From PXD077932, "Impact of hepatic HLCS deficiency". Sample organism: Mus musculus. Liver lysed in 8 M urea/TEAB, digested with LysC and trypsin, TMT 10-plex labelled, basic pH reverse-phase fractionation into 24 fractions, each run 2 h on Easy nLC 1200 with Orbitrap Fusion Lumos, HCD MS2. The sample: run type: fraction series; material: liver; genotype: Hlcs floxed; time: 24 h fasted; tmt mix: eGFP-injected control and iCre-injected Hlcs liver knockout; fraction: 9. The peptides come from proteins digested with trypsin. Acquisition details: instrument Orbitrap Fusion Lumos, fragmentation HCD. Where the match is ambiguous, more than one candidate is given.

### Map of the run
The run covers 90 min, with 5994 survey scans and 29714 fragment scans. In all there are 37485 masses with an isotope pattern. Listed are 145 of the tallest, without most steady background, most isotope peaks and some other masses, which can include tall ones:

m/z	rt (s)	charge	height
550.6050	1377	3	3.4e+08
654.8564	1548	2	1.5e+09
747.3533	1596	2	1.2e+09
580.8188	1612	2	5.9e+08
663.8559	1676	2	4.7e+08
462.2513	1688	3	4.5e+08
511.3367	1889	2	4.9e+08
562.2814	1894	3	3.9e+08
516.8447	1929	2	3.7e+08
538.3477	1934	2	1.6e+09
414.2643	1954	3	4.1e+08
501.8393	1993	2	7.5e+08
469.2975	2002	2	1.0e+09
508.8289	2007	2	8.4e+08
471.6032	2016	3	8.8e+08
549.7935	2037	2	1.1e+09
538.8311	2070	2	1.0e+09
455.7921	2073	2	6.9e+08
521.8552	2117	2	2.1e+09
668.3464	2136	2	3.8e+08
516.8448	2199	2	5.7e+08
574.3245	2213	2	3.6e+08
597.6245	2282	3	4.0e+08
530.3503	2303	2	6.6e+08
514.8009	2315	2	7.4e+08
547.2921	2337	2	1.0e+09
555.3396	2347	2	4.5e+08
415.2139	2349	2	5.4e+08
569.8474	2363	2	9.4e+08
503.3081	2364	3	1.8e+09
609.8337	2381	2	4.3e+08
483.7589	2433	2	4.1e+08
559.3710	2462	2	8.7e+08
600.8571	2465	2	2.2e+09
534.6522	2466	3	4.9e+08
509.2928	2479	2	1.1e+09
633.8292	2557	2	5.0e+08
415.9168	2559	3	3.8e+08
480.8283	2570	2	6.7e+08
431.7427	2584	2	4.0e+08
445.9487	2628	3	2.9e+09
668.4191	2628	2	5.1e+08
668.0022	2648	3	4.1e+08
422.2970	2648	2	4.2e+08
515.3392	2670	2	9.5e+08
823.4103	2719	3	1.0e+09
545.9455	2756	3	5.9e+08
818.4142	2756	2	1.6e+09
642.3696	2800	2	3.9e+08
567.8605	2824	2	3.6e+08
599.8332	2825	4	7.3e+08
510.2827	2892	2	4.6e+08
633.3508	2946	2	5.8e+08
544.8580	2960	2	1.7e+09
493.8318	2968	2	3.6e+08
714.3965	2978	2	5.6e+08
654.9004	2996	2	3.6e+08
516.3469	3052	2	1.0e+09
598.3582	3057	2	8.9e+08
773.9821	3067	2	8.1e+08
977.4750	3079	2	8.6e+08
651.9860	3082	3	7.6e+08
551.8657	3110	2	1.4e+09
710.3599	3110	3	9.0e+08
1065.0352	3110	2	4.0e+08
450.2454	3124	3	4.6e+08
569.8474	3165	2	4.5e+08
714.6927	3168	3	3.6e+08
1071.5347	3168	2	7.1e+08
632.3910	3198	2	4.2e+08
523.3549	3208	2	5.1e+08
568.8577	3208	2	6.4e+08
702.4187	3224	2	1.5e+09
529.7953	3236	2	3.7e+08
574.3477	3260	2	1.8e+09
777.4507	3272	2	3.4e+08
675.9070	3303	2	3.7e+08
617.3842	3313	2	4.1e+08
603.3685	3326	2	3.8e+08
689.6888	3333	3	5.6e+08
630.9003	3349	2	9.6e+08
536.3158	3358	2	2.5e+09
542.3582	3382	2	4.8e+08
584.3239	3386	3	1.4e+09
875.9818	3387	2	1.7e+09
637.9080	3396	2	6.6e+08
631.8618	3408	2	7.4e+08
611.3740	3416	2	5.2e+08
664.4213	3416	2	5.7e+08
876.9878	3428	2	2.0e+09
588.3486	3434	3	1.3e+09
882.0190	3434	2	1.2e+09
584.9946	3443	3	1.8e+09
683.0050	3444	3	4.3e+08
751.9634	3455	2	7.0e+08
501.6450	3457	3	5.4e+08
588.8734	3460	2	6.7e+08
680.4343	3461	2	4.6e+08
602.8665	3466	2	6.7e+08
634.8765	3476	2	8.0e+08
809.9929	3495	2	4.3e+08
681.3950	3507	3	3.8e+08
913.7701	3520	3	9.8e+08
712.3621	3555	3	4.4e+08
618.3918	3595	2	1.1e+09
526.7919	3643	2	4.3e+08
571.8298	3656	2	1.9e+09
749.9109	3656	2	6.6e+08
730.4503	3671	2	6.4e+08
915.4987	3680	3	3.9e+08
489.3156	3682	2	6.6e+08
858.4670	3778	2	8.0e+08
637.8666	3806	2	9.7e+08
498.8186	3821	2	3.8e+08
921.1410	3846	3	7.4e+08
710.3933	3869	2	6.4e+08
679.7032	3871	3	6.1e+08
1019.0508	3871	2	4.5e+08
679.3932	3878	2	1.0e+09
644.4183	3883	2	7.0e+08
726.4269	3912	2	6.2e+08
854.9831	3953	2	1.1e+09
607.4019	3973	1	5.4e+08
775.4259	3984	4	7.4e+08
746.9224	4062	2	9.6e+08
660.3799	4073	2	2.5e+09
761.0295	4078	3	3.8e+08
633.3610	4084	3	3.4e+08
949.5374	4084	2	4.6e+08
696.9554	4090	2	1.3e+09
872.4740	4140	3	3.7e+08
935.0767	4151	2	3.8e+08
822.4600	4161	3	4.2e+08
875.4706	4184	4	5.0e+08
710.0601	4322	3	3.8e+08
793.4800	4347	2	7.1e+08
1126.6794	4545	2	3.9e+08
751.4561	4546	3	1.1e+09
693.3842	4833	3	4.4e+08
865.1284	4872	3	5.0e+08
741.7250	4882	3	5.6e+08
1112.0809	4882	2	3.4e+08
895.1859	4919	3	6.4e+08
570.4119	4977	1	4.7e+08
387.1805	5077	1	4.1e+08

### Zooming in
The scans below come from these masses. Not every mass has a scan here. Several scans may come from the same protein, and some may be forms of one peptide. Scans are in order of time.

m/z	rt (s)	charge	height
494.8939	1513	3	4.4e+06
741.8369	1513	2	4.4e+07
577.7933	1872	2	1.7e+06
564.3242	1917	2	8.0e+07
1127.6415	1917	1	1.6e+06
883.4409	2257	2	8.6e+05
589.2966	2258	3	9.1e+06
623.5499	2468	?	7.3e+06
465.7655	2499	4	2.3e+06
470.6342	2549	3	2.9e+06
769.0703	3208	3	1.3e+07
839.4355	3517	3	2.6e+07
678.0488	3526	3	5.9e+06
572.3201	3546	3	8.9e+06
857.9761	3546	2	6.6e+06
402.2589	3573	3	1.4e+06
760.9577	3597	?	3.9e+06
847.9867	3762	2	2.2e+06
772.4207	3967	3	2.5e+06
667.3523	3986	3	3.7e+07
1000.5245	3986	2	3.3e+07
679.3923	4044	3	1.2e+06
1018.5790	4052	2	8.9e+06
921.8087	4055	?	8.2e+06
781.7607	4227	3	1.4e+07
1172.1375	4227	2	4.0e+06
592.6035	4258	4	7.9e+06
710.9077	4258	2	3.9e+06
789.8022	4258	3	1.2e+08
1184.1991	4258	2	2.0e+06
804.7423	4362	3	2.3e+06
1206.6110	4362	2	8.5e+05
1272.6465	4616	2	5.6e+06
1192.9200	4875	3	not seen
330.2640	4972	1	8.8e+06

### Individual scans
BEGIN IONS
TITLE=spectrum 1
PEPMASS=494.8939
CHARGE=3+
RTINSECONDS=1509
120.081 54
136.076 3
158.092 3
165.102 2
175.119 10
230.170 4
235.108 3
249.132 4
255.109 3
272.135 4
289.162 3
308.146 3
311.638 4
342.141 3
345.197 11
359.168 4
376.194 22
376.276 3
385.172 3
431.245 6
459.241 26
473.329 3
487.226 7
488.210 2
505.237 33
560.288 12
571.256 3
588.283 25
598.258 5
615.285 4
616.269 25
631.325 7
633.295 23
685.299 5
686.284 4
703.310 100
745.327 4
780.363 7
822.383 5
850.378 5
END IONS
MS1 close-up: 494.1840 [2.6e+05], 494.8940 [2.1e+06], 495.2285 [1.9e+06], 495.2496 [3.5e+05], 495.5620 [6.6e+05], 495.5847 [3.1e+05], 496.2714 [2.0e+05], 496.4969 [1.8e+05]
Annotation: y1 +R at 175.119, y2 +N at 289.162, y3 +S at 376.194, y4 +E at 505.237, y5 +Q at 633.295, y6 +F at 780.363, b1 +(+229.16)-D at 345.197, b2 +N at 459.241, b3 +E at 588.283, b4 +D at 703.310, b5 +F at 850.378, y1-NH3 at 158.092, y2-NH3 at 272.135, y3-NH3 at 359.168, y4-H2O at 487.226, y4-NH3 at 488.210, y5-H2O at 615.285, y5-NH3 at 616.269, y5-H2O²⁺ at 308.146, b3-NH3 at 571.256, b4-H2O at 685.299, b4-NH3 at 686.284, a2 at 431.245, a3 at 560.288, a5 at 822.383, imm F at 120.081, intact tag at 230.170
Proposed peptides:
- (+229.16)-DNEDFQESNR (near certain)
Source protein: Ceruloplasmin (Cp, Q61147)

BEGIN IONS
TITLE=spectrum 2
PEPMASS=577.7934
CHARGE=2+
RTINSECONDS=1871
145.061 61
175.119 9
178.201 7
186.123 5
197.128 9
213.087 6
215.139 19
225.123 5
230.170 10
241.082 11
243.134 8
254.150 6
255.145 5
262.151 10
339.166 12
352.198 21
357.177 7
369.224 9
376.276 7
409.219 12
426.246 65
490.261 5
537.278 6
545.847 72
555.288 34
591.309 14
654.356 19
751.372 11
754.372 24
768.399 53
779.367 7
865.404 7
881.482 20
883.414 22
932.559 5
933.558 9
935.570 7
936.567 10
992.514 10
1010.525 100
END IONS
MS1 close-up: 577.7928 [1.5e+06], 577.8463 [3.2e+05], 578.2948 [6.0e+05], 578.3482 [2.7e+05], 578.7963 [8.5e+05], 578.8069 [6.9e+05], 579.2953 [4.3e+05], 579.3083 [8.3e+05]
Annotation: y1 +R at 175.119, y9 at 881.482, b10 at 883.414, y2-NH3 at 255.145, b10-H2O at 865.404
Proposed peptides:
- SADAAAGEPLPR (toss-up)
Source protein: Na(+)/H(+) exchange regulatory cofactor NHE-RF1 (Nherf1, P70441), if the peptide is right

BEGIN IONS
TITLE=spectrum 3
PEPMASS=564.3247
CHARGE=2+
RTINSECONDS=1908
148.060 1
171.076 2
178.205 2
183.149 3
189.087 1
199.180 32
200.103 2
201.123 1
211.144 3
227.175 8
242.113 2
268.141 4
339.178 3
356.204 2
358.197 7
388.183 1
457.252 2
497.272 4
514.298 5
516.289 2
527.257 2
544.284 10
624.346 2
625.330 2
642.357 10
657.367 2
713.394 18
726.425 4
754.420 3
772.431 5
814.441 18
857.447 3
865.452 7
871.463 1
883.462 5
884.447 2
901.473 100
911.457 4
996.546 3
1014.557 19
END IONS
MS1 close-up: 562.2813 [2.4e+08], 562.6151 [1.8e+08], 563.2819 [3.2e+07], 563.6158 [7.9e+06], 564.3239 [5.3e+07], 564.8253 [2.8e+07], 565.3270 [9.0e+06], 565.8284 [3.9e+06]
Annotation: y1 +E at 148.060, y3 +PL at 358.197, y4 +R at 514.298, y5 +Q at 642.357, y6 +A at 713.394, y7 +T at 814.441, y8 +S at 901.473, y9 +L at 1014.557, b2 +IL at 227.175, y4-NH3 at 497.272, y5-H2O at 624.346, y5-NH3 at 625.330, y8-H2O at 883.462, y8-NH3 at 884.447, y9-H2O at 996.546, a2 at 199.180, int(ST-H2O) at 171.076, int(PL-CO) at 183.149, int(ST) at 189.087, int(AQ) at 200.103, int(LS) at 201.123, int(PL) at 211.144, int(AQR) at 356.204, int(STAQ) at 388.183, int(TAQR) at 457.252
Proposed peptides:
- ILSTAQRPLE (near certain)
Source protein: Xylulose kinase (Xylb, Q3TNA1)

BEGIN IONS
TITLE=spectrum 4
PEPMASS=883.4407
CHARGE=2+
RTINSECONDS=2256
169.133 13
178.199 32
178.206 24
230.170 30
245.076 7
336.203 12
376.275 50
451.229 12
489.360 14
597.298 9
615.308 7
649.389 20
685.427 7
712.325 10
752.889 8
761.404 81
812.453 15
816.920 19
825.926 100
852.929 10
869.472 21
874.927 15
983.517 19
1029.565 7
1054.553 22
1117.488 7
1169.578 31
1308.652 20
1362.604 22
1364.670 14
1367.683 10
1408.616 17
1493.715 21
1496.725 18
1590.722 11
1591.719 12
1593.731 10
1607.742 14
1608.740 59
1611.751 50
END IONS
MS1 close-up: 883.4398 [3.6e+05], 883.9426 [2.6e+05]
Annotation: y1 +K(+229.16) at 376.275, y2 +I at 489.360, y3 +C(+57.02) at 649.389, y4 +Y at 812.453, y5 +G at 869.472, y6 +N at 983.517, y7 +A at 1054.553, y8 +D at 1169.578, y11²⁺ +PVR at 761.404, y12²⁺ +E at 825.926, b2 +DE at 245.076, b5 +PVR at 597.298, b6 +D at 712.325, b10 at 1117.488, y9-NH3 at 1308.652, y11-NH3²⁺ at 752.889, y12-H2O²⁺ at 816.920, precursor-NH3²⁺ at 874.927, intact tag at 230.170
Proposed peptides:
- DEPVRDANGYC(+57.02)IK(+229.16) (near certain)
Source protein: Long-chain fatty acid transport protein 2 (Slc27a2, O35488)

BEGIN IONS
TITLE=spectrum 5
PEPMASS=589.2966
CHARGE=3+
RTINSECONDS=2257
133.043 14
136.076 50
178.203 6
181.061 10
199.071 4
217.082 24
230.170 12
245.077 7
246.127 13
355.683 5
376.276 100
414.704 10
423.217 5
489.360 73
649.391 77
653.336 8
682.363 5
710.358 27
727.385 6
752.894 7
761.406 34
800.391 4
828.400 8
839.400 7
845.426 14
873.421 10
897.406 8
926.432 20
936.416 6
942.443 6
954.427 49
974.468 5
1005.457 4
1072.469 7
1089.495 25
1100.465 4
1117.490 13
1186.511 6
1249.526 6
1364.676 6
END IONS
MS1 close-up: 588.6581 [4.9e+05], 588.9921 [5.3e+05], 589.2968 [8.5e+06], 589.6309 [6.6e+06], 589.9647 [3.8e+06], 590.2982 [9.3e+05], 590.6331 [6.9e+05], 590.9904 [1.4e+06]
The same neutral mass as scan 4, in a different charge state and at about the same time. The peaks in common include scan 4's b2, b10, y1, y2, y3 and y11²⁺.
Annotation: y1 +K(+229.16) at 376.276, y2 +I at 489.360, y3 +C(+57.02) at 649.391, y11²⁺ at 761.406, b2 +DE at 245.077, b8 at 897.406, b9 +G at 954.427, b10 +Y at 1117.490, y11-NH3²⁺ at 752.894, b9-H2O at 936.416, b10-NH3 at 1100.465, a2 at 217.082, a9 at 926.432, a10 at 1089.495, int(PVRDAN) at 653.336, imm C(cam) at 133.043, imm Y at 136.076, intact tag at 230.170
Proposed peptides:
- DEPVRDANGYC(+57.02)IK(+229.16) (near certain)
Source protein: Long-chain fatty acid transport protein 2 (Slc27a2, O35488)

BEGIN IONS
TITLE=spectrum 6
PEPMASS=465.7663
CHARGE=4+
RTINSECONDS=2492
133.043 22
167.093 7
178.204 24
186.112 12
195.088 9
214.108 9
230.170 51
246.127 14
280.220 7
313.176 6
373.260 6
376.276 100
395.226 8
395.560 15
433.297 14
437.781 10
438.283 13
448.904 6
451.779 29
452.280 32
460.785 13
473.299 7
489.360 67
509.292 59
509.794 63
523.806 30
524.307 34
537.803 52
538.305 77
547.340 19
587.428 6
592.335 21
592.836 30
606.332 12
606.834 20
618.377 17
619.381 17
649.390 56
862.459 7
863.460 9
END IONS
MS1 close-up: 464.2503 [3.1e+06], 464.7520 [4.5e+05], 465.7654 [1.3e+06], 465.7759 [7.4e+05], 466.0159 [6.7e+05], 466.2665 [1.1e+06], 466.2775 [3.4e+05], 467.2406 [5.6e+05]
Annotation: y1 +K(+229.16) at 376.276, y2 +L at 489.360, y3 +C(+57.02) at 649.390, b1 +(+229.16)-K(+229.16) at 587.428, b3²⁺ +WE at 451.779, b4²⁺ +N(+0.98) at 509.292, b5²⁺ +G at 537.803, b6²⁺ +H at 606.332, imm C(cam) at 133.043, intact tag at 230.170, b3²⁺ 13C at 452.280, b4²⁺ 13C at 509.794
Proposed peptides:
- (+229.16)-K(+229.16)WEN(+0.98)GHC(+57.02)LK(+229.16) (near certain)
Source protein: Deoxyribonuclease TATDN1 (Tatdn1, Q6P8M1)

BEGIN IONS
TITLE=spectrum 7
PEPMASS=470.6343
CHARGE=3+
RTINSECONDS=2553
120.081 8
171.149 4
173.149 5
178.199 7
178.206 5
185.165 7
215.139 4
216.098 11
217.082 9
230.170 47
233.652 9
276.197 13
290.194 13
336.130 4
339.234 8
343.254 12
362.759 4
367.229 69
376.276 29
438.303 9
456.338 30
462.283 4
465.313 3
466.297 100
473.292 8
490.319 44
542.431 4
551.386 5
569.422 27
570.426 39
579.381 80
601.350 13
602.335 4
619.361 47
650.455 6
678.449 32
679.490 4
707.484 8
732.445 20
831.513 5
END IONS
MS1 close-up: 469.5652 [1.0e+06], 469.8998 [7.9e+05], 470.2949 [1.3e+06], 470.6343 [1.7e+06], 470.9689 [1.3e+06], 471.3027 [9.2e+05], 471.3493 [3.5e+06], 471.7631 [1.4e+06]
Annotation: y1 +K(+229.16) at 376.276, y2 +N at 490.319, y3 +E at 619.361, y4 +I at 732.445, y5 +V at 831.513, b1 +(+229.16)-H at 367.229, b2 +V at 466.297, b2²⁺ at 233.652, b3 +L at 579.381, b3²⁺ at 290.194, b4 +V at 678.449, y2-NH3 at 473.292, y3-H2O at 601.350, y3-NH3 at 602.335, a1 at 339.234, a2 at 438.303, a3 at 551.386, a4 at 650.455, intact tag at 230.170
Proposed peptides:
- (+229.16)-HVLVIENK(+229.16) (near certain)
Source protein: Lysosomal alpha-mannosidase (Man2b1, O09159)

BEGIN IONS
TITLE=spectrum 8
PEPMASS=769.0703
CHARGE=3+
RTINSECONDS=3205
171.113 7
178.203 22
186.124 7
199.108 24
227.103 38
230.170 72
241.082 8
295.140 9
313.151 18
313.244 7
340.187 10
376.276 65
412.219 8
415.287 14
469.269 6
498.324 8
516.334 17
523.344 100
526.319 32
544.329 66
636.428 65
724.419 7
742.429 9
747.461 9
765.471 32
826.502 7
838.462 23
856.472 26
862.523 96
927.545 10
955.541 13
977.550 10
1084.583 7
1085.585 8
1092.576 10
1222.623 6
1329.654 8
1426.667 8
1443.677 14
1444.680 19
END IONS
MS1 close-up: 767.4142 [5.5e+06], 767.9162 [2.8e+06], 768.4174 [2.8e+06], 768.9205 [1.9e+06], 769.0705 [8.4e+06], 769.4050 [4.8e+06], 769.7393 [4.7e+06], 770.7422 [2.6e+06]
Annotation: y1 +K(+229.16) at 376.276, y2 +F at 523.344, y3 +L at 636.428, y4 +E at 765.471, y5 +P at 862.523, y6 +D at 977.550, y7 +D at 1092.576, b3 +EGK(+229.16) at 544.329, b5 +PT at 742.429, b6 +N at 856.472, b7 +V at 955.541, b8 +E at 1084.583, b11 +EDD at 1443.677, y4-H2O at 747.461, b3-H2O at 526.319, b5-H2O at 724.419, b6-H2O at 838.462, b7-H2O²⁺ at 469.269, a3 at 516.334, a7 at 927.545, int(PT-CO) at 171.113, int(PT) at 199.108, int(PE) at 227.103, int(PTN-H2O) at 295.140, int(PTN) at 313.151, int(PEL) at 340.187, int(PTNV) at 412.219, int(GK(+229.16)) at 415.287, intact tag at 230.170, b8 13C at 1085.585, b11 13C at 1444.680
Proposed peptides:
- EGK(+229.16)PTNVEEDDPELFK(+229.16) (near certain)
Source protein: DnaJ homolog subfamily C member 8 (Dnajc8, Q6NZB0)

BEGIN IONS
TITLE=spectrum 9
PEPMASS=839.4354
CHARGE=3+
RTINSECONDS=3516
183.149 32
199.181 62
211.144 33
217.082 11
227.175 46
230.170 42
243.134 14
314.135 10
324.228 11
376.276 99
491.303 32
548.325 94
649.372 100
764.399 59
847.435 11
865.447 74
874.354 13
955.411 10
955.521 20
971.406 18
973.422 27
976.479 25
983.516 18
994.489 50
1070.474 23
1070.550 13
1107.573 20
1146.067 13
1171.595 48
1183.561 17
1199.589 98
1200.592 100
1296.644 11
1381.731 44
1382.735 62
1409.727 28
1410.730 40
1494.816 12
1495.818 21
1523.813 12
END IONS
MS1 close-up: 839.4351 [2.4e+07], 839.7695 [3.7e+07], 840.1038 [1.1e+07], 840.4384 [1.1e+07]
Annotation: y1 +K(+229.16) at 376.276, y2 +D at 491.303, y3 +G at 548.325, y4 +T at 649.372, y5 +D at 764.399, y6 +T at 865.447, y7 +E at 994.489, y8 +L at 1107.573, b2 +LL at 227.175, b9 at 983.516, b10 +S at 1070.550, b11 +E at 1199.589, b12 +P at 1296.644, b13 +L at 1409.727, y6-H2O at 847.435, y7-H2O at 976.479, a2 at 199.181, a9 at 955.521, a11 at 1171.595, a13 at 1381.731, int(PL-CO) at 183.149, int(PL) at 211.144, int(SE) at 217.082, int(LE) at 243.134, int(SEP) at 314.135, int(PLL) at 324.228, intact tag at 230.170, b11 13C at 1200.592, a13 13C at 1382.735, b13 13C at 1410.730
Proposed peptides:
- LLVDDDRGVSEPLLETDTGDK(+229.16) (near certain)
Source protein: Lysosomal alpha-mannosidase (Man2b1, O09159)

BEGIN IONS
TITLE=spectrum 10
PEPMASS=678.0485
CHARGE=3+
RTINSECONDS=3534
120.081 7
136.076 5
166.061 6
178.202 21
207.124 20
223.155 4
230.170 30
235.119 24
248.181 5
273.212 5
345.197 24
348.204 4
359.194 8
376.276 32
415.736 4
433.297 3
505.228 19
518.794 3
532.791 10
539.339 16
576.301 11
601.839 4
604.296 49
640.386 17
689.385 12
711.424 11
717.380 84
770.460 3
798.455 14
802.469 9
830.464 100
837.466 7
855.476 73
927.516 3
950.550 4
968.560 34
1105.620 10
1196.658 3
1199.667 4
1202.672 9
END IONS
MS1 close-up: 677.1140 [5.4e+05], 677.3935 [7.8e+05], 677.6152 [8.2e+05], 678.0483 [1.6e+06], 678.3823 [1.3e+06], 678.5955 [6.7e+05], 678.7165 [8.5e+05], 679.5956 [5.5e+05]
Annotation: y1 +K(+229.16) at 376.276, y2 +Y at 539.339, y3 +T at 640.386, y4 +A at 711.424, y5 +S at 798.455, y6 +G at 855.476, y7 +I at 968.560, y8 +H at 1105.620, y9 +P at 1202.672, y9²⁺ at 601.839, b1 +(+229.16)-N(+0.98) at 345.197, b2 +C(+57.02) at 505.228, b3 +V at 604.296, b4 +I at 717.380, b5 +L at 830.464, b6 +P at 927.516, b7²⁺ +H at 532.791, y6-H2O at 837.466, y7-H2O at 950.550, a3 at 576.301, a4 at 689.385, a5 at 802.469, int(PH-CO) at 207.124, int(PH) at 235.119, int(LPH) at 348.204, imm Y at 136.076, intact tag at 230.170
Proposed peptides:
- (+229.16)-N(+0.98)C(+57.02)VILPHIGSATYK(+229.16) (near certain)
Source protein: Glyoxylate reductase/hydroxypyruvate reductase (Grhpr, Q91Z53)

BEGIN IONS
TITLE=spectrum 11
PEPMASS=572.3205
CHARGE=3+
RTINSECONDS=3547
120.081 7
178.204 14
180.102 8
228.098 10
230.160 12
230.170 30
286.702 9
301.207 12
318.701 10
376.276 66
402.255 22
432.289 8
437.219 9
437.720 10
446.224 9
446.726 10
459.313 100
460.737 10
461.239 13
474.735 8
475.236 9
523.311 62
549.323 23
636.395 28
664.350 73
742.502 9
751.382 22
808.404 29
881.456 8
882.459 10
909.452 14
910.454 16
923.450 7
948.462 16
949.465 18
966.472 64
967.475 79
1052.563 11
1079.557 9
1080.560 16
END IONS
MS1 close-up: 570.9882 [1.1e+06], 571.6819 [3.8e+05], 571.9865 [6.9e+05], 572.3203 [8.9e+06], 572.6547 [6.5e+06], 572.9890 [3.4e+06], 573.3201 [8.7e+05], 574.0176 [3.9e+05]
Annotation: y1 +K(+229.16) at 376.276, y2 +M(+15.99) at 523.311, y3 +L at 636.395, y3²⁺ at 318.701, b1 +(+229.16)-A at 301.207, b2 +T at 402.255, b3 +F at 549.323, b4 +D at 664.350, b5 +S at 751.382, b6 +G at 808.404, b7 +T at 909.452, b8 +G at 966.472, b9 +L at 1079.557, y2-CH4SO at 459.313, y3-CH4SO²⁺ at 286.702, y5-CH4SO at 742.502, b8-H2O at 948.462, a7 at 881.456, imm F at 120.081, intact tag at 230.170, b8-H2O 13C at 949.465
Proposed peptides:
- (+229.16)-ATFDSGTGLLM(+15.99)K(+229.16) (near certain)
Source protein: Lysosomal alpha-mannosidase (Man2b1, O09159)

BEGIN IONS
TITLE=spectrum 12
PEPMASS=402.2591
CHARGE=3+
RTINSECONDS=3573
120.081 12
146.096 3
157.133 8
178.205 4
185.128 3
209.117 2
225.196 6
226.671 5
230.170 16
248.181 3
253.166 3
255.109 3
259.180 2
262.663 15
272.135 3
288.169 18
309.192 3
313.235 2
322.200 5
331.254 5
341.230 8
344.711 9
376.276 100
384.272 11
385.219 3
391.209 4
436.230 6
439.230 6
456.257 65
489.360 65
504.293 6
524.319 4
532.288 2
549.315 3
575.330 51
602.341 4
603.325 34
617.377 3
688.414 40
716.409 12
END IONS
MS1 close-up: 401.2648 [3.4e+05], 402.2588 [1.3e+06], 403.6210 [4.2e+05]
Annotation: y1 +K(+229.16) at 376.276, y2 +L at 489.360, b2 +AL at 185.128, b3 +R at 341.230, b4 +D at 456.257, b5 +F at 603.325, b6 +L at 716.409, b4-NH3 at 439.230, a2 at 157.133, a3 at 313.235, a5 at 575.330, a6 at 688.414, int(RD) at 272.135, int(LRD) at 385.219, int(LRDF) at 532.288, imm F at 120.081, intact tag at 230.170
Proposed peptides:
- ALRDFLLK(+229.16) (near certain)
Source protein: Carbonyl reductase [NADPH] 1 (Cbr1, P48758)

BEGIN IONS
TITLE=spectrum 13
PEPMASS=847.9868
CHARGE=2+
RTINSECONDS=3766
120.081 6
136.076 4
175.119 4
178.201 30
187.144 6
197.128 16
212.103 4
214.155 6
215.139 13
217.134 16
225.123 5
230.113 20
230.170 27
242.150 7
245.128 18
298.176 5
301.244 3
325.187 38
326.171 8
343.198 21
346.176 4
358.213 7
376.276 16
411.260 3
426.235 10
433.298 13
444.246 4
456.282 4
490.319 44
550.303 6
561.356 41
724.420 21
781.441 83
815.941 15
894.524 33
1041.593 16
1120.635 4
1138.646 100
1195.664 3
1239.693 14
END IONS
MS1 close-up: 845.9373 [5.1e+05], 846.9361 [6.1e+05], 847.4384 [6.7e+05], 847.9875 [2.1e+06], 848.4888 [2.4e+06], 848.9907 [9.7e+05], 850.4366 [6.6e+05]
Annotation: y1 +K(+229.16) at 376.276, y2 +G at 433.298, y3 +G at 490.319, y4 +A at 561.356, y5 +Y at 724.420, y6 +G at 781.441, y7 +I at 894.524, y8 +F at 1041.593, y9 +P at 1138.646, y10 +T at 1239.693, b2 +IT at 215.139, b3 +Q at 343.198, b4 +L at 456.282, b2-H2O at 197.128, b3-H2O at 325.187, b3-NH3 at 326.171, a2 at 187.144, int(TQ-H2O) at 212.103, int(QL-CO) at 214.155, int(PF-CO) at 217.134, int(TQ) at 230.113, int(QL) at 242.150, int(PF) at 245.128, int(TPF) at 346.176, int(PFI) at 358.213, int(TQLT) at 444.246, imm F at 120.081, imm Y at 136.076, intact tag at 230.170
Proposed peptides:
- ITQLTPFIGYAGGK(+229.16) (near certain)
Source protein: Long-chain fatty acid transport protein 2 (Slc27a2, O35488)

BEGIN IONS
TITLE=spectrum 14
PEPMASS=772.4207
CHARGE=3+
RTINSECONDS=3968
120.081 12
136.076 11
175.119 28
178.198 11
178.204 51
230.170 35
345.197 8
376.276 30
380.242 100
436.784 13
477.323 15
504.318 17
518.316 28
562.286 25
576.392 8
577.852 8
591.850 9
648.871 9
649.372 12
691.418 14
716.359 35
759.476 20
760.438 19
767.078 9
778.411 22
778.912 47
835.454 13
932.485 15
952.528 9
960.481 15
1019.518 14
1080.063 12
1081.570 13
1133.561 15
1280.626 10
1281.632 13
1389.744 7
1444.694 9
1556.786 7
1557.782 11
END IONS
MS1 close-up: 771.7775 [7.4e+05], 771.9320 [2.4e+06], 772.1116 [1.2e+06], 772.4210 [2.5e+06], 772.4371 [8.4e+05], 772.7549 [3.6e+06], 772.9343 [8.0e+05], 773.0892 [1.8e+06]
Annotation: y1 +R at 175.119, y6 at 760.438, y8 +GD at 932.485, y9 +S at 1019.518, y10 +N at 1133.561, y11 +F at 1280.626, y13 +IY at 1556.786, b3 +(+229.16)-K(+229.16)GD at 759.476, b3²⁺ at 380.242, b4²⁺ +I at 436.784, b5²⁺ +Y at 518.316, b6²⁺ +F at 591.850, b7²⁺ +N at 648.871, b10²⁺ +SGD at 778.411, imm F at 120.081, imm Y at 136.076, intact tag at 230.170, b7²⁺ 13C at 649.372, y11 13C at 1281.632, y13 13C at 1557.782
Proposed peptides:
- (+229.16)-K(+229.16)GDIYFNSGDLLMIDR (near certain)
Source protein: Long-chain fatty acid transport protein 2 (Slc27a2, O35488)

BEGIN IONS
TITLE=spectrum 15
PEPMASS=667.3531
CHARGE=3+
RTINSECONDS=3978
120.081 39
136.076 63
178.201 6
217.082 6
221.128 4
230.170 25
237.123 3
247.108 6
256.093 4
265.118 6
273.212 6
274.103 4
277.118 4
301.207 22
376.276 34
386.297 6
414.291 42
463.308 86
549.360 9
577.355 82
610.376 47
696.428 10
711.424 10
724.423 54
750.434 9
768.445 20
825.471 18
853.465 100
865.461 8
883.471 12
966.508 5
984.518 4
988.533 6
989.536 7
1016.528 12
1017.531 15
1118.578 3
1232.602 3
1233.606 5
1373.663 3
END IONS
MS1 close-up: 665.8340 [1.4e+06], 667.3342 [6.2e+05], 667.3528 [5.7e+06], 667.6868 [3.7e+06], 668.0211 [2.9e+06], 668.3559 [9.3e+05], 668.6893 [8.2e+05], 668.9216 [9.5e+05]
Annotation: y1 +K(+229.16) at 376.276, y2 +S at 463.308, y3 +F at 610.376, y4 +T at 711.424, y5 +G at 768.445, y6 +D at 883.471, y7 +T at 984.518, b1 +(+229.16)-A at 301.207, b2 +L at 414.291, b3 +Y at 577.355, b4 +F at 724.423, b5 +E at 853.465, b6 +Y at 1016.528, b8 +TD at 1232.602, y5-H2O at 750.434, y6-H2O at 865.461, y7-H2O at 966.508, a1 at 273.212, a2 at 386.297, a3 at 549.360, a4 at 696.428, a5 at 825.471, a6 at 988.533, int(TD) at 217.082, int(YT-CO) at 237.123, int(YT-H2O) at 247.108, int(TDG-H2O) at 256.093, int(YT) at 265.118, int(TDG) at 274.103, int(FE) at 277.118, imm F at 120.081, imm Y at 136.076, intact tag at 230.170, a6 13C at 989.536, b6 13C at 1017.531
Proposed peptides:
- (+229.16)-ALYFEYTDGTFSK(+229.16) (near certain)
Source protein: Ceruloplasmin (Cp, Q61147)

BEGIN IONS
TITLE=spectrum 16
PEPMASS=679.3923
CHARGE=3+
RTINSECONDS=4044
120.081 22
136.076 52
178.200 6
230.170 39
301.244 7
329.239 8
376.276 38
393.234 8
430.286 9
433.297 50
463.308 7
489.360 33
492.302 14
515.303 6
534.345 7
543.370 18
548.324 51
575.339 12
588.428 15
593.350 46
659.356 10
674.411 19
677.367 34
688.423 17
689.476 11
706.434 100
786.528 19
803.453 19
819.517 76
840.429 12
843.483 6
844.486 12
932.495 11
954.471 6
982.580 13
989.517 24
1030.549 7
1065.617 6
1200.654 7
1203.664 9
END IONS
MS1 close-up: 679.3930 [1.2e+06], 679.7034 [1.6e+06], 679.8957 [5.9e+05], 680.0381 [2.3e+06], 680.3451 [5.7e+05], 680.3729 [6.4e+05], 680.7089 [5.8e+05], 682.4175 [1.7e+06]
Annotation: y1 +K(+229.16) at 376.276, y2 +I at 489.360, y3 +V at 588.428, y4 +T at 689.476, y5 +P at 786.528, b1 +(+229.16)-V at 329.239, b2 +T at 430.286, b3 +L at 543.370, b4 +M at 674.411, b5 +E at 803.453, b6 +E at 932.495, b7 +G at 989.517, a1 at 301.244, imm F at 120.081, intact tag at 230.170
Proposed peptides:
- (+229.16)-VTLMEEGFNPTVIK(+229.16) (very likely)
Source protein: Long-chain fatty acid transport protein 2 (Slc27a2, O35488)

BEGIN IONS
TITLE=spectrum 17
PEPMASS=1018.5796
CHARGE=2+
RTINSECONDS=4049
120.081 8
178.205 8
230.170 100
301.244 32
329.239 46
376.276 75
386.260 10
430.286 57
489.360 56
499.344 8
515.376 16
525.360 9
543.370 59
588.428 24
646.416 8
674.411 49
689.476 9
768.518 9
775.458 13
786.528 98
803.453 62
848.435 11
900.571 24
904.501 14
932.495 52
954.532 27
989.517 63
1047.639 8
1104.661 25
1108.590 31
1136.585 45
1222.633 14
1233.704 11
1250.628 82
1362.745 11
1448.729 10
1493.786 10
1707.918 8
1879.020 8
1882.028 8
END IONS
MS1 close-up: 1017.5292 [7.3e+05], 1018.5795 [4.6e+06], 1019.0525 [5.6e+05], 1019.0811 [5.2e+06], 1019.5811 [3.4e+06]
Same neutral mass as scan 16, in a different charge state and at about the same time. Recurring here: that scan's b5, b6, b7, y1, y2, y3, y4 and y5.
Annotation: y1 +K(+229.16) at 376.276, y2 +I at 489.360, y3 +V at 588.428, y4 +T at 689.476, y5 +P at 786.528, y6 +N at 900.571, y7 +F at 1047.639, y8 +G at 1104.661, y9 +E at 1233.704, y10 +E at 1362.745, y11 +M at 1493.786, y13 +TL at 1707.918, b1 +(+229.16)-V at 329.239, b2 +T at 430.286, b3 +L at 543.370, b4 +M at 674.411, b5 +E at 803.453, b6 +E at 932.495, b7 +G at 989.517, b8 +F at 1136.585, b9 +N at 1250.628, b11 +PT at 1448.729, y5-H2O at 768.518, b3-H2O at 525.360, a1 at 301.244, a3 at 515.376, a4 at 646.416, a5 at 775.458, a6 at 904.501, a8 at 1108.590, a9 at 1222.633, imm F at 120.081, intact tag at 230.170
Proposed peptides:
- (+229.16)-VTLMEEGFNPTVIK(+229.16) (near certain)
Source protein: Long-chain fatty acid transport protein 2 (Slc27a2, O35488)

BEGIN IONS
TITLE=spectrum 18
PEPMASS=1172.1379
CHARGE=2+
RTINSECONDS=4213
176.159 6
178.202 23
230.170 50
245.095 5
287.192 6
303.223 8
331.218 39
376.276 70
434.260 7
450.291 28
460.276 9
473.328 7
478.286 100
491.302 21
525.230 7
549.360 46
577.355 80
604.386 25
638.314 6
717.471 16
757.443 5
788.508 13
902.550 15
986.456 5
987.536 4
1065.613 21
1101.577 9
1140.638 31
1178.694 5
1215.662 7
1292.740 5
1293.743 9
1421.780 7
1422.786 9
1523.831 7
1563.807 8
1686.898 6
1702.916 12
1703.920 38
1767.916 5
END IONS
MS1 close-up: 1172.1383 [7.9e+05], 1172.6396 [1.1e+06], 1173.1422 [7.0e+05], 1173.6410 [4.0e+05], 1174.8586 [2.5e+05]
Annotation: y1 +K(+229.16) at 376.276, y2 +D at 491.302, y3 +I at 604.386, y4 +I at 717.471, y5 +A at 788.508, y6 +N at 902.550, y7 +Y at 1065.613, y8 +I at 1178.694, y9 +N at 1292.740, y10 +E at 1421.780, b1 +(+229.16)-T at 331.218, b2 +F at 478.286, b3 +V at 577.355, y13-CH4SO at 1702.916, b2-H2O at 460.276, b5-CH4SO at 757.443, b7-CH4SO at 987.536, b8-CH4SO at 1101.577, a1 at 303.223, a2 at 450.291, a3 at 549.360, int(PM(+15.99)) at 245.095, intact tag at 230.170, y10 13C at 1422.786
Proposed peptides:
- (+229.16)-TFVPM(+15.99)TENIYNAIIDK(+229.16) (near certain)
Source protein: Long-chain fatty acid transport protein 2 (Slc27a2, O35488)

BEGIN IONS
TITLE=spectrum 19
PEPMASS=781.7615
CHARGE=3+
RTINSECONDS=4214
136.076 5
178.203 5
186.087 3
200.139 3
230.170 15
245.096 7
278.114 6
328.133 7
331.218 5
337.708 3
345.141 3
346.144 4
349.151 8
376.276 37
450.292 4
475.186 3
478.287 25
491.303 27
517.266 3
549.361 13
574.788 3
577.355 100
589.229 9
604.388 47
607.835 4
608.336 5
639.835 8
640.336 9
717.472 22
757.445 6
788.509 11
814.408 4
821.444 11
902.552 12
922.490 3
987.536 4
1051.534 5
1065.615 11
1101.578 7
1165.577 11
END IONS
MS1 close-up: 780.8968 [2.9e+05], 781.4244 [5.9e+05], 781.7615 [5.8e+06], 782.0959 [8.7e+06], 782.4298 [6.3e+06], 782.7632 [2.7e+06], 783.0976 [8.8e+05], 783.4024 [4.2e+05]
Same neutral mass as scan 18, in a different charge state and at about the same time. Shared peaks include scan 18's b3, y1, y2, y3, y4, y5, y6 and y7.
Annotation: y1 +K(+229.16) at 376.276, y2 +D at 491.303, y3 +I at 604.388, y4 +I at 717.472, y5 +A at 788.509, y6 +N at 902.552, y7 +Y at 1065.615, b1 +(+229.16)-T at 331.218, b2 +F at 478.287, b3 +V at 577.355, b5 +PM(+15.99) at 821.444, b6 +T at 922.490, b7 +E at 1051.534, b8 +N at 1165.577, b5-CH4SO at 757.445, b7-CH4SO at 987.536, b8-CH4SO at 1101.578, a2 at 450.292, a3 at 549.361, int(NA) at 186.087, int(PM(+15.99)) at 245.096, int(YN) at 278.114, int(PM(+15.99)T-H2O) at 328.133, int(TEN) at 345.141, int(PM(+15.99)T) at 346.144, int(YNA) at 349.151, int(PM(+15.99)TE) at 475.186, int(PM(+15.99)TEN) at 589.229, imm Y at 136.076, intact tag at 230.170
Proposed peptides:
- (+229.16)-TFVPM(+15.99)TENIYNAIIDK(+229.16) (near certain)
Source protein: Long-chain fatty acid transport protein 2 (Slc27a2, O35488)

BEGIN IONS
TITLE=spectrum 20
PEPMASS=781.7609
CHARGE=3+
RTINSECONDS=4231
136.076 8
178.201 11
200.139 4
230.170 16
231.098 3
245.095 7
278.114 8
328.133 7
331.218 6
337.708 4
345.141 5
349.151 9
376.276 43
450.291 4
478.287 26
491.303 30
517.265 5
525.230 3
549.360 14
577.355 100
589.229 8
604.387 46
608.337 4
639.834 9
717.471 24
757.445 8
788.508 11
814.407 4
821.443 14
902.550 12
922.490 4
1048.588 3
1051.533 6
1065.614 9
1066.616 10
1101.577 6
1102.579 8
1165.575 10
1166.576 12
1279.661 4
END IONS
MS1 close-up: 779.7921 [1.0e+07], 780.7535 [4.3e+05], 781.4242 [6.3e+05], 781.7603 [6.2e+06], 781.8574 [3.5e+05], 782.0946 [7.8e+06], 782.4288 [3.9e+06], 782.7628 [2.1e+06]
The same neutral mass as scan 18, at another charge and at about the same time. Shared peaks include scan 18's b3, y1, y2, y3, y4, y5, y6 and y7.
Annotation: y1 +K(+229.16) at 376.276, y2 +D at 491.303, y3 +I at 604.387, y4 +I at 717.471, y5 +A at 788.508, y6 +N at 902.550, y7 +Y at 1065.614, b1 +(+229.16)-T at 331.218, b2 +F at 478.287, b3 +V at 577.355, b5 +PM(+15.99) at 821.443, b6 +T at 922.490, b7 +E at 1051.533, b8 +N at 1165.575, y7-NH3 at 1048.588, b5-CH4SO at 757.445, b8-CH4SO at 1101.577, a2 at 450.291, a3 at 549.360, int(TE) at 231.098, int(PM(+15.99)) at 245.095, int(YN) at 278.114, int(TEN) at 345.141, int(YNA) at 349.151, int(PM(+15.99)TEN) at 589.229, imm Y at 136.076, intact tag at 230.170, y7 13C at 1066.616, b8-CH4SO 13C at 1102.579, b8 13C at 1166.576
Proposed peptides:
- (+229.16)-TFVPM(+15.99)TENIYNAIIDK(+229.16) (near certain)
Source protein: Long-chain fatty acid transport protein 2 (Slc27a2, O35488)

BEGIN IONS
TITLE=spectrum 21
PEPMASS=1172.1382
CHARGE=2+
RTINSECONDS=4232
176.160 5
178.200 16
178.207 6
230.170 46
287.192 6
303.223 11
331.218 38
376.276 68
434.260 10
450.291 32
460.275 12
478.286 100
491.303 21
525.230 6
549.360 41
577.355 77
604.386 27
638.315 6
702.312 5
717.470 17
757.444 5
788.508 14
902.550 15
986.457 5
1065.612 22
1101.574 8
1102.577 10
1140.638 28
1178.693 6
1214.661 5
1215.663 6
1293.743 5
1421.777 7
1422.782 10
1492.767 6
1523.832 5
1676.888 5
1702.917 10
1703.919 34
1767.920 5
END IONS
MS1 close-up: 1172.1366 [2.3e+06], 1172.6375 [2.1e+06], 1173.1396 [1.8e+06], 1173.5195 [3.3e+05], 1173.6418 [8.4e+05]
The same precursor as scan 18 and at about the same time. Recurring here: that scan's y2, y3, y4, y5, y6, y7, y8 and y10.
Annotation: y1 +K(+229.16) at 376.276, y2 +D at 491.303, y3 +I at 604.386, y4 +I at 717.470, y5 +A at 788.508, y6 +N at 902.550, y7 +Y at 1065.612, y8 +I at 1178.693, y10 +EN at 1421.777, b1 +(+229.16)-T at 331.218, b2 +F at 478.286, b3 +V at 577.355, y13-CH4SO at 1702.917, b2-H2O at 460.275, b5-CH4SO at 757.444, b8-CH4SO at 1101.574, b9-CH4SO at 1214.661, a1 at 303.223, a2 at 450.291, a3 at 549.360, int(PM(+15.99)TENI) at 702.312, intact tag at 230.170, b8-CH4SO 13C at 1102.577, b9-CH4SO 13C at 1215.663, y10 13C at 1422.782
Proposed peptides:
- (+229.16)-TFVPM(+15.99)TENIYNAIIDK(+229.16) (near certain)
Source protein: Long-chain fatty acid transport protein 2 (Slc27a2, O35488)

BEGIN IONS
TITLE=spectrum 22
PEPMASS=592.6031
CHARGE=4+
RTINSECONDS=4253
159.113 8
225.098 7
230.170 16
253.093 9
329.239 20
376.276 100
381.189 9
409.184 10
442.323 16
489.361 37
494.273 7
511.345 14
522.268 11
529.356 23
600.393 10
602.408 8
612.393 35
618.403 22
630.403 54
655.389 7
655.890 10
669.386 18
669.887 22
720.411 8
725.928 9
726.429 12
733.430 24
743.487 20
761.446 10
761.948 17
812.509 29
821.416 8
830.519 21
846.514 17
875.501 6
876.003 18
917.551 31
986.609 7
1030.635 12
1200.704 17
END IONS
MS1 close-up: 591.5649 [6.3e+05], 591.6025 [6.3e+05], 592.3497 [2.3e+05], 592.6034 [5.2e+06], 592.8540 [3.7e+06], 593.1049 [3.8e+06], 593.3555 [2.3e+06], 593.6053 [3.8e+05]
Annotation: y1 +K(+229.16) at 376.276, y2 +I at 489.361, y3 +E at 618.403, y4 +D at 733.430, y5 +L at 846.514, y6 +A at 917.551, y7 +L at 1030.635, b1 +(+229.16)-V at 329.239, b2 +I at 442.323, b3 +S at 529.356, b4 +T at 630.403, b5 +L at 743.487, b6 +S at 830.519, b8 +VG at 986.609, b10 +VD at 1200.704, b11²⁺ +H at 669.386, b12²⁺ +L at 725.928, b13²⁺ +A at 761.446, b15²⁺ +LD at 875.501, y3-H2O at 600.393, b3-H2O at 511.345, b4-H2O at 612.393, b6-H2O at 812.509, a4 at 602.408, int(DH-CO) at 225.098, int(DH) at 253.093, int(GVDH) at 409.184, intact tag at 230.170, b11²⁺ 13C at 669.887, b12²⁺ 13C at 726.429, b13²⁺ 13C at 761.948
Proposed peptides:
- (+229.16)-VISTLSVGVDHLALDEIK(+229.16) (near certain)
Source protein: Glyoxylate reductase/hydroxypyruvate reductase (Grhpr, Q91Z53)

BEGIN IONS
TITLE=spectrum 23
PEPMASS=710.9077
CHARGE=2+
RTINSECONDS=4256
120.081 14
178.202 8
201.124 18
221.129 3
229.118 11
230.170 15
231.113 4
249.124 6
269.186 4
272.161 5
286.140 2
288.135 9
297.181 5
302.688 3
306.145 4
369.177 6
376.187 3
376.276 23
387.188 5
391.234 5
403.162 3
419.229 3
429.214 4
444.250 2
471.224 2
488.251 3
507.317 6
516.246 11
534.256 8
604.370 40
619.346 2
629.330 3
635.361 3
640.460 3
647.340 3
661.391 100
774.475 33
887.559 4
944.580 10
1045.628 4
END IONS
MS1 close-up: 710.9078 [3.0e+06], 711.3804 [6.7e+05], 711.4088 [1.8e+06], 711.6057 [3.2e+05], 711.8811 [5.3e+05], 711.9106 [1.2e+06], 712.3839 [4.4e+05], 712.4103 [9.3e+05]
Annotation: y1 +K(+229.16) at 376.276, y2 +M at 507.317, y3 +P at 604.370, y4 +G at 661.391, y5 +I at 774.475, y6 +L at 887.559, y7 +G at 944.580, y8 +T at 1045.628, b2 +DI at 229.118, b3 +F at 376.187, b5 +TG at 534.256, b6 +L at 647.340, b5-H2O at 516.246, b6-H2O at 629.330, a2 at 201.124, a6 at 619.346, int(FT-CO) at 221.129, int(FT-H2O) at 231.113, int(FT) at 249.124, int(TGL) at 272.161, int(FTG-H2O) at 288.135, int(FTG) at 306.145, int(IFTG) at 419.229, imm F at 120.081, intact tag at 230.170
Proposed peptides:
- DIFTGLIGPMK(+229.16) (near certain)
Source protein: Ceruloplasmin (Cp, Q61147)

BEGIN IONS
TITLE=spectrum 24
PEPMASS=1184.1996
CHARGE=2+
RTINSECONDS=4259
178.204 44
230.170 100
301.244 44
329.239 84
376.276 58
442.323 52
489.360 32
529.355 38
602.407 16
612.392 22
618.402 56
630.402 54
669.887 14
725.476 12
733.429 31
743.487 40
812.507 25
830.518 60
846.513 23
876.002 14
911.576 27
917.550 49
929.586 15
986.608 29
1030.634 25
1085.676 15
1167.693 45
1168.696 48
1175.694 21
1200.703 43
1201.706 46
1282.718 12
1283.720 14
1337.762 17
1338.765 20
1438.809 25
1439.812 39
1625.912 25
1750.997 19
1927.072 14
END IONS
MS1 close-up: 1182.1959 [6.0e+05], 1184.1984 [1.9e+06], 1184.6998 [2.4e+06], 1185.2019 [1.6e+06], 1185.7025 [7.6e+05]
The same neutral mass as scan 22, at another charge and at about the same time. Recurring here: that scan's b10, y1, y2, y3, y4, y5, y6 and y7.
Annotation: y1 +K(+229.16) at 376.276, y2 +I at 489.360, y3 +E at 618.402, y4 +D at 733.429, y5 +L at 846.513, y6 +A at 917.550, y7 +L at 1030.634, y8 +H at 1167.693, y9 +D at 1282.718, y11 +GV at 1438.809, b1 +(+229.16)-V at 329.239, b2 +I at 442.323, b3 +S at 529.355, b4 +T at 630.402, b5 +L at 743.487, b6 +S at 830.518, b7 +V at 929.586, b8 +G at 986.608, b9 +V at 1085.676, b10 +D at 1200.703, b11 +H at 1337.762, b4-H2O at 612.392, b5-H2O at 725.476, b6-H2O at 812.507, b7-H2O at 911.576, a1 at 301.244, a4 at 602.407, precursor-NH3²⁺ at 1175.694, intact tag at 230.170, y8 13C at 1168.696, b10 13C at 1201.706, y9 13C at 1283.720, b11 13C at 1338.765, y11 13C at 1439.812
Proposed peptides:
- (+229.16)-VISTLSVGVDHLALDEIK(+229.16) (near certain)
Source protein: Glyoxylate reductase/hydroxypyruvate reductase (Grhpr, Q91Z53)

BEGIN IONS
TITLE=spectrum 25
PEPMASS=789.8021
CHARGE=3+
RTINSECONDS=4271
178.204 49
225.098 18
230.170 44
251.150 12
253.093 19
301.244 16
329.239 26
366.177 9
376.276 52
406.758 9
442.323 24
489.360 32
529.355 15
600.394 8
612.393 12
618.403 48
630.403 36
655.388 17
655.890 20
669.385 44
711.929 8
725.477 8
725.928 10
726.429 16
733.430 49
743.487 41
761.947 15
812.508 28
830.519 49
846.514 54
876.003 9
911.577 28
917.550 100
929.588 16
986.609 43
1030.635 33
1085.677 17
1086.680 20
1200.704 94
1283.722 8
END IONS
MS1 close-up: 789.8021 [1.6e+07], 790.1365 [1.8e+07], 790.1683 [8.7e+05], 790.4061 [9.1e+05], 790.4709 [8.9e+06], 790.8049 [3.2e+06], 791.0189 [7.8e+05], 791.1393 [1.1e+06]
The same neutral mass as scan 24, at another charge and at about the same time. The peaks in common include scan 24's b10, y1, y2, y3, y4, y5, y6 and y7.
Annotation: y1 +K(+229.16) at 376.276, y2 +I at 489.360, y3 +E at 618.403, y4 +D at 733.430, y5 +L at 846.514, y6 +A at 917.550, y7 +L at 1030.635, b1 +(+229.16)-V at 329.239, b2 +I at 442.323, b3 +S at 529.355, b4 +T at 630.403, b5 +L at 743.487, b6 +S at 830.519, b7 +V at 929.588, b8 +G at 986.609, b9 +V at 1085.677, b10 +D at 1200.704, b11²⁺ +H at 669.385, b12²⁺ +L at 725.928, y3-H2O at 600.394, b4-H2O at 612.393, b5-H2O at 725.477, b6-H2O at 812.508, b7-H2O at 911.577, a1 at 301.244, int(DH-CO) at 225.098, int(HL) at 251.150, int(DH) at 253.093, int(DHL) at 366.177, intact tag at 230.170, b12²⁺ 13C at 726.429, b9 13C at 1086.680
Proposed peptides:
- (+229.16)-VISTLSVGVDHLALDEIK(+229.16) (near certain)
Source protein: Glyoxylate reductase/hydroxypyruvate reductase (Grhpr, Q91Z53)

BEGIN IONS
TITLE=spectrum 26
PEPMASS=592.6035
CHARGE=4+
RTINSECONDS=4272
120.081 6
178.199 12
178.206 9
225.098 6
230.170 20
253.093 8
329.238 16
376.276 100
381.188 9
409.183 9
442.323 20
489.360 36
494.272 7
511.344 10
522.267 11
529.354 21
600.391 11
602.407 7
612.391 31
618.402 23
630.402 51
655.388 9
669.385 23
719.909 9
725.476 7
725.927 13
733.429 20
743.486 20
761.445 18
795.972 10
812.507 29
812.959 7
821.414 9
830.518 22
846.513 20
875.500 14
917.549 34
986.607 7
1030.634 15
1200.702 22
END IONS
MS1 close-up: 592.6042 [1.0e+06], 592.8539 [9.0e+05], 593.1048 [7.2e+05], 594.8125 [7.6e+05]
The same neutral mass as scan 24, at another charge and at about the same time. Recurring here: scan 24's b10, y1, y2, y3, y4, y5, y6 and y7.
Annotation: y1 +K(+229.16) at 376.276, y2 +I at 489.360, y3 +E at 618.402, y4 +D at 733.429, y5 +L at 846.513, y6 +A at 917.549, y7 +L at 1030.634, y11²⁺ at 719.909, y13²⁺ +SV at 812.959, b1 +(+229.16)-V at 329.238, b2 +I at 442.323, b3 +S at 529.354, b4 +T at 630.402, b5 +L at 743.486, b6 +S at 830.518, b8 +VG at 986.607, b10 +VD at 1200.702, b11²⁺ +H at 669.385, b12²⁺ +L at 725.927, b13²⁺ +A at 761.445, b15²⁺ +LD at 875.500, y3-H2O at 600.391, b3-H2O at 511.344, b4-H2O at 612.391, b5-H2O at 725.476, b6-H2O at 812.507, a4 at 602.407, int(DH-CO) at 225.098, int(DH) at 253.093, int(GVDH) at 409.183, intact tag at 230.170
Proposed peptides:
- (+229.16)-VISTLSVGVDHLALDEIK(+229.16) (near certain)
Source protein: Glyoxylate reductase/hydroxypyruvate reductase (Grhpr, Q91Z53)

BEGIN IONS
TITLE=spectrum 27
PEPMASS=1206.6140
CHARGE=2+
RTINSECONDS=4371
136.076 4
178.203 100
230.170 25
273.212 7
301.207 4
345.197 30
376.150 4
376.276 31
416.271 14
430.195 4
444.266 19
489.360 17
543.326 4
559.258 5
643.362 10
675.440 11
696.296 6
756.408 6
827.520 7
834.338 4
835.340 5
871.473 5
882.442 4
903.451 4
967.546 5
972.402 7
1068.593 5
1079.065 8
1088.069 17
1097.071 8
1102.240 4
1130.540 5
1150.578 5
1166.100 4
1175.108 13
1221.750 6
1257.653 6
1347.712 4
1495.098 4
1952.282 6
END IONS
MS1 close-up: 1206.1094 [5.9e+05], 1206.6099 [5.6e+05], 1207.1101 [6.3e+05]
Annotation: y1 +K(+229.16) at 376.276, y2 +L at 489.360, y3 +W at 675.440, y5 +YE at 967.546, y6 +T at 1068.593, b1 +(+229.16)-D at 345.197, b2 +V at 444.266, b6 at 756.408, b7 +M(+15.99) at 903.451, a2 at 416.271, imm Y at 136.076, intact tag at 230.170
Proposed peptides:
- (+229.16)-DVPASGM(+15.99)YFMTYEWLK(+229.16) (very likely)
Source protein: Mitochondrial carnitine/acylcarnitine carrier protein (Slc25a20, Q9Z2Z6)

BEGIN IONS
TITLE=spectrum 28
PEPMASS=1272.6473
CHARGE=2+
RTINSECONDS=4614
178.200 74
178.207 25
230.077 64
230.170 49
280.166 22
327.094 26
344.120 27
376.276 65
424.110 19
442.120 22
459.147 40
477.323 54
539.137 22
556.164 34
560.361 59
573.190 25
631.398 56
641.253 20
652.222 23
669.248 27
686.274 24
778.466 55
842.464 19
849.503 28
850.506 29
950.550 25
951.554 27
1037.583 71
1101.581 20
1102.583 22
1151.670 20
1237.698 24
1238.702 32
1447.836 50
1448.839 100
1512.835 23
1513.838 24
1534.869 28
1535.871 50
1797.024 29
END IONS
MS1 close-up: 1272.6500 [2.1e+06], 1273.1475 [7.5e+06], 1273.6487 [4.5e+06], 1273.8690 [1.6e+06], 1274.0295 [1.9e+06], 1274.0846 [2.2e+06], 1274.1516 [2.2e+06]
Annotation: no ion series assigned
Proposed peptides: no peptide assigned

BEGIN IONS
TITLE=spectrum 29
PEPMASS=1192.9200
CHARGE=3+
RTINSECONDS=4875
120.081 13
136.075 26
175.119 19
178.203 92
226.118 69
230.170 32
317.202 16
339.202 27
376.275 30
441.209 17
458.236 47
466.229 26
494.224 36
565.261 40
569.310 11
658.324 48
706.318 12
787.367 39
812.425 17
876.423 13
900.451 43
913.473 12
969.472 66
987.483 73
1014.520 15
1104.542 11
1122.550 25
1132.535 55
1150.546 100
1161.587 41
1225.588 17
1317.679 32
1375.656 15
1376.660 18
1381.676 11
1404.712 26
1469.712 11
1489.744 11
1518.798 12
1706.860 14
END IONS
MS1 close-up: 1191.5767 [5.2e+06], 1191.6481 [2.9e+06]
Annotation: y1 +R at 175.119, y4 +PGE at 458.236, y6 +M(+15.99)T at 706.318, y8 +GI at 876.423, y11 +FTT at 1225.588, y13 +GV at 1381.676, b1 +(+229.16)-S at 317.202, b4 +PED at 658.324, b5 +E at 787.367, b6 +L at 900.451, b7 +S at 987.483, b8 +Y at 1150.546, b10 +PQ at 1375.656, y4-NH3 at 441.209, y8-CH4SO at 812.425, y9-CH4SO at 913.473, y10-CH4SO at 1014.520, y11-CH4SO at 1161.587, y13-CH4SO at 1317.679, y14-CH4SO at 1404.712, b7-H2O at 969.472, b8-H2O at 1132.535, a8 at 1122.550, int(PQ) at 226.118, int(PQL) at 339.202, imm F at 120.081, imm Y at 136.075, intact tag at 230.170, b10 13C at 1376.660
Proposed peptides:
- (+229.16)-SPEDELSYPQLFTAGMLSGVFTTGIM(+15.99)TPGER (very likely)
Source protein: Mitochondrial carnitine/acylcarnitine carrier protein (Slc25a20, Q9Z2Z6)

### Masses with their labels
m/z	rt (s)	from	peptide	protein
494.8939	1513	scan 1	(+229.16)-DNEDFQESNR	Cp
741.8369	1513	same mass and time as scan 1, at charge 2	(+229.16)-DNEDFQESNR	Cp
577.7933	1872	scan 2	SADAAAGEPLPR (only a guess)	Nherf1, if the peptide is right
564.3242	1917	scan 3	ILSTAQRPLE	Xylb
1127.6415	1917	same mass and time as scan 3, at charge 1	ILSTAQRPLE	Xylb
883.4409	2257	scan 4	DEPVRDANGYC(+57.02)IK(+229.16)	Slc27a2
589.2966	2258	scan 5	DEPVRDANGYC(+57.02)IK(+229.16)	Slc27a2
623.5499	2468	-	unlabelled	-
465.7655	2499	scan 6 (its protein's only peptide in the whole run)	(+229.16)-K(+229.16)WEN(+0.98)GHC(+57.02)LK(+229.16)	Tatdn1 (rests on one peptide)
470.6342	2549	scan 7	(+229.16)-HVLVIENK(+229.16)	Man2b1
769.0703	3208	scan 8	EGK(+229.16)PTNVEEDDPELFK(+229.16)	Dnajc8
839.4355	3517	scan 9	LLVDDDRGVSEPLLETDTGDK(+229.16)	Man2b1
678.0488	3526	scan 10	(+229.16)-N(+0.98)C(+57.02)VILPHIGSATYK(+229.16)	Grhpr
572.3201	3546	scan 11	(+229.16)-ATFDSGTGLLM(+15.99)K(+229.16)	Man2b1
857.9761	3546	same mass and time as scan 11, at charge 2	(+229.16)-ATFDSGTGLLM(+15.99)K(+229.16)	Man2b1
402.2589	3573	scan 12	ALRDFLLK(+229.16)	Cbr1
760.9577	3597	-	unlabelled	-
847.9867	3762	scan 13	ITQLTPFIGYAGGK(+229.16)	Slc27a2
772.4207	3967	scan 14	(+229.16)-K(+229.16)GDIYFNSGDLLMIDR	Slc27a2
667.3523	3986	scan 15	(+229.16)-ALYFEYTDGTFSK(+229.16)	Cp
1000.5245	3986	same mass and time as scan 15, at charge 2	(+229.16)-ALYFEYTDGTFSK(+229.16)	Cp
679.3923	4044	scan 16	(+229.16)-VTLMEEGFNPTVIK(+229.16)	Slc27a2
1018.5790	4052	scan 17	(+229.16)-VTLMEEGFNPTVIK(+229.16)	Slc27a2
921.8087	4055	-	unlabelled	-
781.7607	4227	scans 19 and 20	(+229.16)-TFVPM(+15.99)TENIYNAIIDK(+229.16)	Slc27a2
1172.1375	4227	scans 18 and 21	(+229.16)-TFVPM(+15.99)TENIYNAIIDK(+229.16)	Slc27a2
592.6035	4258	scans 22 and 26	(+229.16)-VISTLSVGVDHLALDEIK(+229.16)	Grhpr
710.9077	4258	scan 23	DIFTGLIGPMK(+229.16)	Cp
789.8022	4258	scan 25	(+229.16)-VISTLSVGVDHLALDEIK(+229.16)	Grhpr
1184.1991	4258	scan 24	(+229.16)-VISTLSVGVDHLALDEIK(+229.16)	Grhpr
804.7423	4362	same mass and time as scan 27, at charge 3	(+229.16)-DVPASGM(+15.99)YFMTYEWLK(+229.16)	Slc25a20
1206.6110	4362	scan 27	(+229.16)-DVPASGM(+15.99)YFMTYEWLK(+229.16)	Slc25a20
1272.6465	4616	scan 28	unlabelled	-
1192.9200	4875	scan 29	(+229.16)-SPEDELSYPQLFTAGMLSGVFTTGIM(+15.99)TPGER	Slc25a20
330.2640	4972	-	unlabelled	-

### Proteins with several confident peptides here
- Scans 1, 15 and 23: 3 peptides of Ceruloplasmin (Cp, Q61147). These scans cover residues 70-82, 248-257 and 543-553 of its 1061 residues.
- Scans 4, 5, 13, 14, 16, 17, 18, 19, 20 and 21: 5 peptides of Long-chain fatty acid transport protein 2 (Slc27a2, O35488). These scans cover residues 404-416, 429-442, 456-471, 576-589 and 601-616 of its 620 residues.
- Scans 7, 9 and 11: 3 peptides of Lysosomal alpha-mannosidase (Man2b1, O09159). These scans cover residues 604-611, 615-626 and 818-838 of its 1013 residues.
- Scans 10, 22, 24, 25 and 26: 2 peptides of Glyoxylate reductase/hydroxypyruvate reductase (Grhpr, Q91Z53). These scans cover residues 77-94 and 287-300 of its 328 residues.
- Scans 27 and 29: 2 peptides of Mitochondrial carnitine/acylcarnitine carrier protein (Slc25a20, Q9Z2Z6). These scans cover residues 103-133 and 179-194 of its 301 residues.